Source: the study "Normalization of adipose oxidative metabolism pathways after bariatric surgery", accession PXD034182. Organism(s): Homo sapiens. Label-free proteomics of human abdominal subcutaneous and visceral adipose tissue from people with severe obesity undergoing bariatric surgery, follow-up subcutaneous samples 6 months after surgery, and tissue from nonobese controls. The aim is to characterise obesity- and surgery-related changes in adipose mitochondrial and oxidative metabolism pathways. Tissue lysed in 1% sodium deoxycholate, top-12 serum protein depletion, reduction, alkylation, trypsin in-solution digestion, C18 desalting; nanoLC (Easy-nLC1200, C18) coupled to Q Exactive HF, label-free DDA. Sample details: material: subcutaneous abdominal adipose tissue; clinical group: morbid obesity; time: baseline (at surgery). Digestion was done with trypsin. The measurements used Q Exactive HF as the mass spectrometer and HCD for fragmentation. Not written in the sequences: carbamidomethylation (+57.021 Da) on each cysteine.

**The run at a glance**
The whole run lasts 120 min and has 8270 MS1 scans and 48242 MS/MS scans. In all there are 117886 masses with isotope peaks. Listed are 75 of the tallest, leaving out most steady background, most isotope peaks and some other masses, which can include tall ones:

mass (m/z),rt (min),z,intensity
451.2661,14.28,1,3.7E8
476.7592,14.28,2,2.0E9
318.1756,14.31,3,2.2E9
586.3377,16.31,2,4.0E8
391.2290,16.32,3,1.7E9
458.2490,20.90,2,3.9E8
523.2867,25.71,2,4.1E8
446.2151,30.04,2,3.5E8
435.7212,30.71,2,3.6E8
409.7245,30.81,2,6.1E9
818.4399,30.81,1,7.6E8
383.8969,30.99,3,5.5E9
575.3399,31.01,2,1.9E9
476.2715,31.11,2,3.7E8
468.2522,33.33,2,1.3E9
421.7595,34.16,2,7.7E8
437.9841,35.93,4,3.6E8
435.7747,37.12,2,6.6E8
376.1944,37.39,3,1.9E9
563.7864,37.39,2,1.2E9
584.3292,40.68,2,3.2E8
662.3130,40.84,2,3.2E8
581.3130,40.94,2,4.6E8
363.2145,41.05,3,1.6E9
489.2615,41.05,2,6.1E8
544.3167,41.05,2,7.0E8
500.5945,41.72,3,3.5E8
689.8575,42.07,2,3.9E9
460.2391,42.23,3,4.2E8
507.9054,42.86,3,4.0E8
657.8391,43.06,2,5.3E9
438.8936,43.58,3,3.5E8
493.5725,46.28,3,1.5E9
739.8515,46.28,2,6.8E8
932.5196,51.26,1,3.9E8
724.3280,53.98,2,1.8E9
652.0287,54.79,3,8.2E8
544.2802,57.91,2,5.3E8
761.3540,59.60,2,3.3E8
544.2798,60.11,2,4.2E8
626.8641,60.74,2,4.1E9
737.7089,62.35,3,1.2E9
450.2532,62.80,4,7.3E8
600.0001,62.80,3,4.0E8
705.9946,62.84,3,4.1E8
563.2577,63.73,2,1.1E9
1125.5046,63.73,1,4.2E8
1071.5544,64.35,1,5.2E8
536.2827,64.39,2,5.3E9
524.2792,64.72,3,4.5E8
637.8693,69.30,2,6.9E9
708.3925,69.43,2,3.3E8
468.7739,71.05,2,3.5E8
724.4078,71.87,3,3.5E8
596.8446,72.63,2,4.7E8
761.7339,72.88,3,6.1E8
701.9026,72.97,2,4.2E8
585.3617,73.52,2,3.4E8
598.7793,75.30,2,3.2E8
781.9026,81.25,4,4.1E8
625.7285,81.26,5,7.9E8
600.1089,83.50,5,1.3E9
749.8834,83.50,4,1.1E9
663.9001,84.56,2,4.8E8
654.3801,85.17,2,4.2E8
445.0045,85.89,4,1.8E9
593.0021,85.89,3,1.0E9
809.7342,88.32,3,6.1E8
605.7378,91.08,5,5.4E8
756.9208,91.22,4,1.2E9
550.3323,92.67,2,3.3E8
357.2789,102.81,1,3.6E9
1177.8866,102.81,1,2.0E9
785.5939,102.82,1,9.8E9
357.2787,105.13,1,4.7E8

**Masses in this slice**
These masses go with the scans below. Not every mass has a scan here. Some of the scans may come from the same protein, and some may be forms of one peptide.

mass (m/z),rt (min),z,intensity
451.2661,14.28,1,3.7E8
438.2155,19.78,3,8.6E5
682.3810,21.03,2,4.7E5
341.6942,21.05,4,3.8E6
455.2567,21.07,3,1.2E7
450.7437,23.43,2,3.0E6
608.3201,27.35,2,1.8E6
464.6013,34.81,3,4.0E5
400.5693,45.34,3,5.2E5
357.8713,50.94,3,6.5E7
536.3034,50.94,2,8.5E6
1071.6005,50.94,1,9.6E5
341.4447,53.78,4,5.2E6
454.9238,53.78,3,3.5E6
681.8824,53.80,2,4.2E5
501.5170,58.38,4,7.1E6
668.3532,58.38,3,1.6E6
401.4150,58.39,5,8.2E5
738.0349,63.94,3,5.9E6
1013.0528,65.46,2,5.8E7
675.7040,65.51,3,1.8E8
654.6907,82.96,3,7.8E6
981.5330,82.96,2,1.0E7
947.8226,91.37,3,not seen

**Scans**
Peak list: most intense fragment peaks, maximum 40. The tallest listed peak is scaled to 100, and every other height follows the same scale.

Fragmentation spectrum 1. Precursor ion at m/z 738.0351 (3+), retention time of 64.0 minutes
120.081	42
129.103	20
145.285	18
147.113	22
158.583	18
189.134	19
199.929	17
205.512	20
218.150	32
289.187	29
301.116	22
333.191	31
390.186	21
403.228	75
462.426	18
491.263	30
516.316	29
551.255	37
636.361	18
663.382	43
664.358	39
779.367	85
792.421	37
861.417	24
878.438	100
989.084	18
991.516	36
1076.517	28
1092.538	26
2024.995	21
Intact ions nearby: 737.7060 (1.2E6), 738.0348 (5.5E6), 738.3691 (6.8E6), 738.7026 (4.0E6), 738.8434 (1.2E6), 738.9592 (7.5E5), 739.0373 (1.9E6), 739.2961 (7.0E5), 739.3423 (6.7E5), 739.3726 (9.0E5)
Labelled peaks: no assignments
Ranking: unidentified

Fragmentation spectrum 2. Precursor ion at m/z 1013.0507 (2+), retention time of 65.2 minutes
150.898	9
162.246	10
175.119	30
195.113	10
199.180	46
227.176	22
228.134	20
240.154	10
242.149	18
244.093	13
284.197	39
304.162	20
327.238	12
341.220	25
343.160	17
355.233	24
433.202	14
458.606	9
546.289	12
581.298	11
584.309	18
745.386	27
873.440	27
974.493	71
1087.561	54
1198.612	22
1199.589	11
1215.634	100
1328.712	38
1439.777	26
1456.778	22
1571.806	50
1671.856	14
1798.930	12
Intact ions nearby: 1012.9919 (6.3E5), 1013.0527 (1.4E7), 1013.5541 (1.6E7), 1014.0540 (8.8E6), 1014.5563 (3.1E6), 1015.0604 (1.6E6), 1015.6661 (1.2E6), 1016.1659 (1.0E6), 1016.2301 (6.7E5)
Labelled peaks:
y1 +R: 175.119
y2 +E: 304.162
y3 +E: 433.202
y4 +L: 546.289
y6 +AQ: 745.386
y7 +Q: 873.440
y8 +T: 974.493
y10 +QL: 1215.634
y11 +I: 1328.712
y12 +Q: 1456.778
y13 +D: 1571.806
y16 +GAV: 1798.930
b2 +II: 227.176
b3 +G: 284.197
b4 +A: 355.233
y10-17: 1198.612
a2: 199.180
a4: 327.238
int. GAV: 228.134
int. QI: 242.149
int. DQ: 244.093
int. IGAV: 341.220
int. VDQ: 343.160
Ranking:
- IIGAVDQIQLTQAQLEER [0.99]

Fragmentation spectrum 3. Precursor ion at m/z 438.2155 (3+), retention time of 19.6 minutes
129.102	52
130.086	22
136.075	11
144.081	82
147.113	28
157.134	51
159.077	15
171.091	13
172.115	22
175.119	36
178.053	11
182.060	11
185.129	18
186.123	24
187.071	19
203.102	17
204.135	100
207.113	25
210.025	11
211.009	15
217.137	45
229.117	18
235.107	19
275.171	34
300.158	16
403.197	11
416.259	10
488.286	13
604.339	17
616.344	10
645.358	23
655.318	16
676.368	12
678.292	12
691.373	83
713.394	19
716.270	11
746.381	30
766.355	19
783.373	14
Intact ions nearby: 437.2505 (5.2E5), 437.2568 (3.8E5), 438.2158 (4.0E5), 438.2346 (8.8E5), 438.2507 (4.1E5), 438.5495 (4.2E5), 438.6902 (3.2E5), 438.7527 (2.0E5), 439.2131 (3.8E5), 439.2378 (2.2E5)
Labelled peaks:
y1 +K: 147.113
y5: 655.318
y6 +Q: 783.373
y1-18: 129.102
y1-17: 130.086
y6-17: 766.355
a2: 217.137
Ranking:
- MLDAVQENQHK [0.75]

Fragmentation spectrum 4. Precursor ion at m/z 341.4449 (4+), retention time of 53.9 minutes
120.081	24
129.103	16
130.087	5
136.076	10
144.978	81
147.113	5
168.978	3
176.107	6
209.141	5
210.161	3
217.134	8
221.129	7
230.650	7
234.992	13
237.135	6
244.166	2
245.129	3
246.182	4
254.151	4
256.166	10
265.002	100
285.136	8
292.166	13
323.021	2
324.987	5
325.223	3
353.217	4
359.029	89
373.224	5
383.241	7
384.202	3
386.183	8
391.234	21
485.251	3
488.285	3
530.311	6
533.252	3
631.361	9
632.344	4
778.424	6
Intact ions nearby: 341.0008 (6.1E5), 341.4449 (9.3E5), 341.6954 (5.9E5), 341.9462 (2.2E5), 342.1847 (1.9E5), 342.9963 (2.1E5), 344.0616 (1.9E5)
Labelled peaks:
y1 +K: 147.113
y2 +V: 246.182
y3 +H: 383.241
y4 +F: 530.311
y5 +T: 631.361
y6 +F: 778.424
b2 +YK: 292.166
b3 +V: 391.234
b4 +P: 488.285
y1-18: 129.103
y1-17: 130.087
b3-18: 373.224
int. KVP: 325.223
int. FHV: 384.202
int. TFH: 386.183
int. TFHV: 485.251
int. FTFH: 533.252
Imm-F: 120.081
Imm-Y: 136.076
Ranking:
- YKVPPFTFHVK [0.99]

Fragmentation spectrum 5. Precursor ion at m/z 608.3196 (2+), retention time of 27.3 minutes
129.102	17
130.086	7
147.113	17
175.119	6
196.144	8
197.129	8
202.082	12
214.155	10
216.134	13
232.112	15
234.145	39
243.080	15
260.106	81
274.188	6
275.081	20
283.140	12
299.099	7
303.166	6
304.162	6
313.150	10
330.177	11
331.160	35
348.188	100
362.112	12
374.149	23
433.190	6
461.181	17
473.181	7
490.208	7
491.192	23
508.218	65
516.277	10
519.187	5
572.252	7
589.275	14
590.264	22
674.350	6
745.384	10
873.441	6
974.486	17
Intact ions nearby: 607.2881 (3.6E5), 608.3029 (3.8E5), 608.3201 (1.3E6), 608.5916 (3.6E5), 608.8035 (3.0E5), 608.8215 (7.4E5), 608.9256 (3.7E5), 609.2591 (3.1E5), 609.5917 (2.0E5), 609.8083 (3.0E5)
Compared with scan 2, the neutral mass is about 809.46 Da lighter. Shared peaks include that scan's y1, y2, y6, y7 and y8.
Labelled peaks:
y1 +R: 175.119
y2 +E: 304.162
y5 +QLE: 674.350
y6 +A: 745.384
y7 +Q: 873.441
y8 +T: 974.486
a2: 214.155
Ranking:
- QLTQAQLEER [0.90]

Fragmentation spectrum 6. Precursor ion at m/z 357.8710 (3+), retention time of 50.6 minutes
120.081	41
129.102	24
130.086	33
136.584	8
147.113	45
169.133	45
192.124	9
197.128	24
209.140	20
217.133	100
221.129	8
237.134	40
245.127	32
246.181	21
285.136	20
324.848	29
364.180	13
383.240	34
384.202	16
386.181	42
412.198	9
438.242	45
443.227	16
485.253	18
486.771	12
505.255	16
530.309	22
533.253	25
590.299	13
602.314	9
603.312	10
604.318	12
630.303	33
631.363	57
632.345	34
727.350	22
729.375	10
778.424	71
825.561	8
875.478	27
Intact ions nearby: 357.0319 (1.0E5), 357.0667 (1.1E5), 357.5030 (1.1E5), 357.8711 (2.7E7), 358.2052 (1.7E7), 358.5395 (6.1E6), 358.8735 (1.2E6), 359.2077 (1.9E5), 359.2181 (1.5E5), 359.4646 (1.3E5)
Compared with scan 4, this peptide measures about 291.16 Da lighter. Shared peaks include that scan's y1, y2, y3, y4 and y6. Moved by the same mass: that scan's b4 to 197.128 (b2 here).
Labelled peaks:
y1 +K: 147.113
y2 +V: 246.181
y3 +H: 383.240
y3^2+: 192.124
y4 +F: 530.309
y6 +FT: 778.424
y7 +P: 875.478
y7^2+: 438.242
y8^2+ +P: 486.771
y8^3+: 324.848
b2 +VP: 197.128
y1-18: 129.102
y1-17: 130.086
a2: 169.133
int. HV-28: 209.140
int. PF-28: 217.133
int. HV: 237.134
int. PF: 245.127
int. FH: 285.136
int. FHV: 384.202
int. TFH: 386.181
int. PPFT: 443.227
int. TFHV: 485.253
int. FTFH: 533.253
int. PPFTF: 590.299
int. PFTFH: 630.303
int. PFTFHV: 729.375
Imm-F: 120.081
Ranking:
- VPPFTFHVK [0.99]

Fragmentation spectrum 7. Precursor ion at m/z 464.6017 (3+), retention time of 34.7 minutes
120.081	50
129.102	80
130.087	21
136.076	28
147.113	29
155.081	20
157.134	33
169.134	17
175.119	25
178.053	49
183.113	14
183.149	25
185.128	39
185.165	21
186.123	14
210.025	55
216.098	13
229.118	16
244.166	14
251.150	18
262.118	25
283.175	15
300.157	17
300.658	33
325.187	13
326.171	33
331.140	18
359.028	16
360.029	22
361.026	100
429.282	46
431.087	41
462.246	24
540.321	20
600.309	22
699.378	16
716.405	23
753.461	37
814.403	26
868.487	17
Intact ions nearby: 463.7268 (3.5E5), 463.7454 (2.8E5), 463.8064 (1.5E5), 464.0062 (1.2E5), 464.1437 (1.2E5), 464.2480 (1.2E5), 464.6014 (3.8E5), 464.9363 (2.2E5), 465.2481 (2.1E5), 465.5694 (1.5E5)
Labelled peaks:
y1 +K: 147.113
y4 +PGK: 429.282
y7 +PVQ: 753.461
y8 +D: 868.487
b2 +LA: 185.128
y1-18: 129.102
y1-17: 130.087
a2: 157.134
int. PGK: 283.175
int. PVQ: 325.187
int. PLD: 326.171
Ranking:
- LAEPLDPVQPGKK [0.90]

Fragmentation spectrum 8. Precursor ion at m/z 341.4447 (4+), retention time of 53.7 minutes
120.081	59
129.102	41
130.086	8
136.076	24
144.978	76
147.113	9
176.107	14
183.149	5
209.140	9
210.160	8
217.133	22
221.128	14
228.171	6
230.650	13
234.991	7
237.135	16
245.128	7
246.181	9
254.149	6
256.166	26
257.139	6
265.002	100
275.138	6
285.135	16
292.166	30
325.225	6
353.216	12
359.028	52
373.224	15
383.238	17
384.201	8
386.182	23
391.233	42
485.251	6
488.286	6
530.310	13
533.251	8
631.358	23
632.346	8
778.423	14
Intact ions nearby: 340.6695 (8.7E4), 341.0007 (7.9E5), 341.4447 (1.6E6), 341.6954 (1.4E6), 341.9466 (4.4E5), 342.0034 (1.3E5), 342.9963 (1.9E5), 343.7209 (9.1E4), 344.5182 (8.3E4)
The same precursor as scan 4 and at about the same time. The peaks in common include scan 4's b3, b4, y1, y2, y3, y4, y5 and y6.
Labelled peaks:
y1 +K: 147.113
y2 +V: 246.181
y3 +H: 383.238
y4 +F: 530.310
y5 +T: 631.358
y6 +F: 778.423
b2 +YK: 292.166
b3 +V: 391.233
b4 +P: 488.286
y1-18: 129.102
y1-17: 130.086
y2-18: 228.171
b2-17: 275.138
b3-18: 373.224
int. KVP: 325.225
int. FHV: 384.201
int. TFH: 386.182
int. TFHV: 485.251
int. FTFH: 533.251
Imm-F: 120.081
Imm-Y: 136.076
Ranking:
- YKVPPFTFHVK [0.99]

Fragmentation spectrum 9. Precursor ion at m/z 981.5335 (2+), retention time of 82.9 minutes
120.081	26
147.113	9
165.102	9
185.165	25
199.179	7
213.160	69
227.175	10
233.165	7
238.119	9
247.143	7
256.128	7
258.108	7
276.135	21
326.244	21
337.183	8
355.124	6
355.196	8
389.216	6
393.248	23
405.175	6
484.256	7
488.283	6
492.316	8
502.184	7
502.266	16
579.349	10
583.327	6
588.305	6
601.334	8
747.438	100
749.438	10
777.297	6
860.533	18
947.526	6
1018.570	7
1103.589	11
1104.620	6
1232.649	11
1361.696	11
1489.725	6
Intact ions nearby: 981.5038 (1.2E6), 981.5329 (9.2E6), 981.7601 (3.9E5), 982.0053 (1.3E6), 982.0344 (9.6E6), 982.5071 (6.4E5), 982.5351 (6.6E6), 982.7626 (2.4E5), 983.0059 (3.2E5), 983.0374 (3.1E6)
Labelled peaks:
y1 +K: 147.113
y3 +FV: 393.248
y4 +V: 492.316
y5 +S: 579.349
y7 +PA: 747.438
y8 +I: 860.533
y11 +ENE: 1232.649
y12 +E: 1361.696
b2 +VL: 213.160
b3 +I: 326.244
a2: 185.165
int. LI-28: 199.179
int. LI: 227.175
int. PAS-18: 238.119
int. VF: 247.143
int. PAS: 256.128
int. QE: 258.108
int. FQ: 276.135
int. PASV: 355.196
int. IFQ: 389.216
int. FQE: 405.175
int. PASVF: 502.266
int. PASVFV: 601.334
Imm-F: 120.081
Ranking:
- VLIFQEENEIPASVFVK [0.99]

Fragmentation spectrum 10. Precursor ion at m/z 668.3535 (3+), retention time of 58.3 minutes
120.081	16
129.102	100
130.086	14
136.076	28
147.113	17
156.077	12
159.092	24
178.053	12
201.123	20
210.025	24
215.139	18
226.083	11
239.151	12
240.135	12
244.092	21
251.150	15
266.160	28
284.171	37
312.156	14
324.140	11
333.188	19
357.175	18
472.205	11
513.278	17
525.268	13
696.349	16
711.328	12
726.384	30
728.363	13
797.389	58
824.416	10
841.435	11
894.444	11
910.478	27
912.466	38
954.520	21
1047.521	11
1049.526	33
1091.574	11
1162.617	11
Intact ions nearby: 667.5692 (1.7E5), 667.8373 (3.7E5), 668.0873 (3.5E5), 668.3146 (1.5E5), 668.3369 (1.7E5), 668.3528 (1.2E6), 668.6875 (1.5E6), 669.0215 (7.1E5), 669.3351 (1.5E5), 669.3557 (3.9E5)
Labelled peaks:
y1 +K: 147.113
y2 +H: 284.171
y4 +TQ: 513.278
y6 +NV: 726.384
y7 +W: 912.466
y8 +H: 1049.526
y8^2+: 525.268
y9 +L: 1162.617
b6: 728.363
b7 +I: 841.435
b8 +L: 954.520
b9 +H: 1091.574
b11^2+ +WN: 696.349
y1-18: 129.102
y1-17: 130.086
y2-18: 266.160
y7-18: 894.444
b2-18: 239.151
b2-17: 240.135
b2-18^2+: 120.081
b6-17: 711.328
b7-17: 824.416
int. VT: 201.123
int. QD: 244.092
int. LH: 251.150
int. QDI: 357.175
int. DIEN: 472.205
Imm-W: 159.092
Ranking:
- KQDIENILHWNVTQHK [0.99]

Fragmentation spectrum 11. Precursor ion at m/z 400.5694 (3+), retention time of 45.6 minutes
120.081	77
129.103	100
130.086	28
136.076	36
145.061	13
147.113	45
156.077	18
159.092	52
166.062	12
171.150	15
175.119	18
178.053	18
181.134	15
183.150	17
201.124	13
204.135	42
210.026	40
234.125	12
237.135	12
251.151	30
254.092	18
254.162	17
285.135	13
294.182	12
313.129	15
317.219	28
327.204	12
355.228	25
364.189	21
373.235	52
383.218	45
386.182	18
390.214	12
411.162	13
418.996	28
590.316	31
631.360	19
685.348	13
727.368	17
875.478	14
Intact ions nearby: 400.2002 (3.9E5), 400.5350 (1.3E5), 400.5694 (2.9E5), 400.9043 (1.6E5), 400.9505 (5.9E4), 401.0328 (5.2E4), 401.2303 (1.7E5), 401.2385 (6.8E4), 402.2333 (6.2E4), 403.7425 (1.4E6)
Labelled peaks:
y1 +K: 147.113
y5: 631.360
y7 +PF: 875.478
y1-18: 129.103
y1-17: 130.086
Imm-F: 120.081
Ranking:
- KVPPFTFHVK [0.60]

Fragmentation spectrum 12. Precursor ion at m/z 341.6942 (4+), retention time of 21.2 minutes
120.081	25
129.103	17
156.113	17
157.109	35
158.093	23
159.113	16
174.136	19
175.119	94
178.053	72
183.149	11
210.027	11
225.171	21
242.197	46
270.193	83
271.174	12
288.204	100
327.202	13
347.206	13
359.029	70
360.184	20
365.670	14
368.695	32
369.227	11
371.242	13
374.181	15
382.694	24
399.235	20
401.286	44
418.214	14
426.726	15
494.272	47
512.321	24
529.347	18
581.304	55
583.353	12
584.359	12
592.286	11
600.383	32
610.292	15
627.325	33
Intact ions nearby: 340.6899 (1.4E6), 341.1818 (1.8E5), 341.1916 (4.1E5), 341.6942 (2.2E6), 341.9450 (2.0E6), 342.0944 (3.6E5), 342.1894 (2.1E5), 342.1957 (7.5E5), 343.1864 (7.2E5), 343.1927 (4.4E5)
Labelled peaks:
y1 +R: 175.119
y2 +L: 288.204
y3 +L: 401.286
y4 +Q: 529.347
y5 +A: 600.383
y6^2+ +H: 369.227
b2 +RL: 270.193
b3 +E: 399.235
b5 +NN: 627.325
b6^2+ +H: 382.694
b7^2+ +A: 418.214
y1-18: 157.109
y1-17: 158.093
y2-17: 271.174
y4-17: 512.321
y5-17: 583.353
b5-17: 610.292
b6-17^2+: 374.181
a2: 242.197
a3: 371.242
Ranking:
- RLENNHAQLLR [0.99]

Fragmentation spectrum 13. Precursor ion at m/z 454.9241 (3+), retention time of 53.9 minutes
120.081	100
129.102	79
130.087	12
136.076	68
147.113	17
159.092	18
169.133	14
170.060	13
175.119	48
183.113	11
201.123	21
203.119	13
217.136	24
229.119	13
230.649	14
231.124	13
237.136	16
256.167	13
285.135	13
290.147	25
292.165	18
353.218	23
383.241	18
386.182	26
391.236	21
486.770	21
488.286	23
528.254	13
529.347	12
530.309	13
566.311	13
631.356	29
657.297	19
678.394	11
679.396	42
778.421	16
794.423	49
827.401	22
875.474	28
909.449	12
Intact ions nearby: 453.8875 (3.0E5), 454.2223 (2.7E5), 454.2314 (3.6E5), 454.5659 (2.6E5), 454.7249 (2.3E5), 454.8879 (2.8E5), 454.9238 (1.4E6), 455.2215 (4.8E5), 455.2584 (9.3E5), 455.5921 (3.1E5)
The same neutral mass as scan 4, in a different charge state and at about the same time. Shared peaks include that scan's b2, b3, b4, y1, y3, y4, y5 and y6.
Labelled peaks:
y1 +K: 147.113
y3 +HV: 383.241
y4 +F: 530.309
y5 +T: 631.356
y6 +F: 778.421
y7 +P: 875.474
y8^2+ +P: 486.770
b2 +YK: 292.165
b3 +V: 391.236
b4 +P: 488.286
y1-18: 129.102
y1-17: 130.087
int. TFH: 386.182
Imm-F: 120.081
Imm-Y: 136.076
Ranking:
- YKVPPFTFHVK [0.99]

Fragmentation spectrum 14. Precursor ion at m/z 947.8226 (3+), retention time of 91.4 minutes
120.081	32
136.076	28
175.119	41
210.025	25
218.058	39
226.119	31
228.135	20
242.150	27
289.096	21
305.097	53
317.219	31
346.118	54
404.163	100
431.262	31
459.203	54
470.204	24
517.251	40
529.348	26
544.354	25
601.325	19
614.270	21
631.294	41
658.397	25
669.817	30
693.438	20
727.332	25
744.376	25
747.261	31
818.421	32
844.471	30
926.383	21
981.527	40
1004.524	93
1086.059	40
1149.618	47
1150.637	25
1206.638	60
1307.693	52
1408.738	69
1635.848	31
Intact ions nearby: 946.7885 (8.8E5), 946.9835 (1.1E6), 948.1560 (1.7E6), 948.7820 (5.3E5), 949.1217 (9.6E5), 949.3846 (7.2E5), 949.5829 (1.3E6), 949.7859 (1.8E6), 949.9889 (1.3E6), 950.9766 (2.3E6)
Labelled peaks:
y1 +R: 175.119
y4 +LLQ: 529.348
y5 +E: 658.397
y6 +W: 844.471
y7 +H: 981.527
y9 +PA: 1149.618
y10 +G: 1206.638
y11 +T: 1307.693
y12 +T: 1408.738
y18^2+: 1004.524
y19^2+ +Y: 1086.059
b2 +GC: 218.058
b3 +Q: 346.118
b4 +L: 459.203
int. PGA: 226.119
int. NL: 228.135
int. QL: 242.150
int. CQ: 289.096
Imm-F: 120.081
Imm-Y: 136.076
Ranking:
- GCQLLVYPGAFNLTTGPAHWELLQR [0.99]

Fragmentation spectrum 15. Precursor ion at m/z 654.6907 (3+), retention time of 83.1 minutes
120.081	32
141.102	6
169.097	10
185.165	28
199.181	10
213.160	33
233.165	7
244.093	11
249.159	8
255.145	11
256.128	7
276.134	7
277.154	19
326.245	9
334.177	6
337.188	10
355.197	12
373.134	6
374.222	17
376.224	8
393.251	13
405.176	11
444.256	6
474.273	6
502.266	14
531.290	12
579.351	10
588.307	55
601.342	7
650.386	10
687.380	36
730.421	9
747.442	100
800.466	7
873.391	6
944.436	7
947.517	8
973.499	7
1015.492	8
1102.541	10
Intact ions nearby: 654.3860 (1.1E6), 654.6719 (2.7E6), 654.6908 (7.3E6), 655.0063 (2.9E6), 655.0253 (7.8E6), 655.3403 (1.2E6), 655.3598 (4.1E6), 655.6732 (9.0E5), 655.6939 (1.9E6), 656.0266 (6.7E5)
Same neutral mass as scan 9, in a different charge state and at about the same time. The peaks in common include that scan's b2, b3, y3, y5 and y7.
Labelled peaks:
y3 +FVK: 393.251
y5 +SV: 579.351
y6 +A: 650.386
y7 +P: 747.442
y7^2+: 374.222
b2 +VL: 213.160
b3 +I: 326.245
b6 +FQE: 730.421
b8 +EN: 973.499
b9 +E: 1102.541
y3-17: 376.224
a2: 185.165
int. PA-28: 141.102
int. PA: 169.097
int. EN: 244.093
int. PAS: 256.128
int. FQ: 276.134
int. SVF: 334.177
int. PASV: 355.197
int. EEN: 373.134
int. FQE: 405.176
int. PASVF: 502.266
Imm-F: 120.081
Ranking:
- VLIFQEENEIPASVFVK [0.99]
Probable co-eluting peptide: LLEMEEQAAFLVGSATPR (3+), giving y4 444.256, y5 531.290, y6 588.307, y7 687.380, y8 800.466, b8 944.436

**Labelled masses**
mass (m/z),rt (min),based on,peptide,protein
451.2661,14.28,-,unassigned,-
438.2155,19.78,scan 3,MLDAVQENQHK (uncertain),"CAVIN2, if the peptide is right"
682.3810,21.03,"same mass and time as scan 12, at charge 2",RLENNHAQLLR,CAVIN2
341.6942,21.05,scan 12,RLENNHAQLLR,CAVIN2
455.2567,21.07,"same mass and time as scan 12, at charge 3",RLENNHAQLLR,CAVIN2
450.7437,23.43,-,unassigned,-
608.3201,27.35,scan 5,QLTQAQLEER,CAVIN1
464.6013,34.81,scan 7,LAEPLDPVQPGKK,ACO1
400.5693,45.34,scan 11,KVPPFTFHVK (uncertain),"CAVIN1, if the peptide is right"
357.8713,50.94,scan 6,VPPFTFHVK,CAVIN1
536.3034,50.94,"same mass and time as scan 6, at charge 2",VPPFTFHVK,CAVIN1
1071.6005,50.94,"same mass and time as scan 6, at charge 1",VPPFTFHVK,CAVIN1
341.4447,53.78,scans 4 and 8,YKVPPFTFHVK,CAVIN1
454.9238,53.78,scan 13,YKVPPFTFHVK,CAVIN1
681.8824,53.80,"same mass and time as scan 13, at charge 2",YKVPPFTFHVK,CAVIN1
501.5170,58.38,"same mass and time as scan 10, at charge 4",KQDIENILHWNVTQHK,ACO1
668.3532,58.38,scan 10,KQDIENILHWNVTQHK,ACO1
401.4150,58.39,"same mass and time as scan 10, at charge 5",KQDIENILHWNVTQHK,ACO1
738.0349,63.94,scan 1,unassigned,-
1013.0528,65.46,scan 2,IIGAVDQIQLTQAQLEER,CAVIN1
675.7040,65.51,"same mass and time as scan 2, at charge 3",IIGAVDQIQLTQAQLEER,CAVIN1
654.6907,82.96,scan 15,VLIFQEENEIPASVFVK,CAVIN2
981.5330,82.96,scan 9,VLIFQEENEIPASVFVK,CAVIN2
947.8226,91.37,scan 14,GCQLLVYPGAFNLTTGPAHWELLQR,NIT2

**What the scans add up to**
- Scans 2, 4, 5, 6, 8 and 13: 4 peptides of Caveolae-associated protein 1 (CAVIN1, Q6NZI2). These scans cover residues 61-78 and 316-326 of its 390 residues. Scan 11 may belong here too.
- Scans 7 and 10: 2 peptides of Cytoplasmic aconitate hydratase (ACO1, P21399). These scans cover residues 8-20 and 57-72 of its 889 residues.
- Scans 9, 12 and 15: 2 peptides of Caveolae-associated protein 2 (CAVIN2, O95810). These scans cover residues 141-151 and 157-173 of its 425 residues. Scan 3 may belong here too.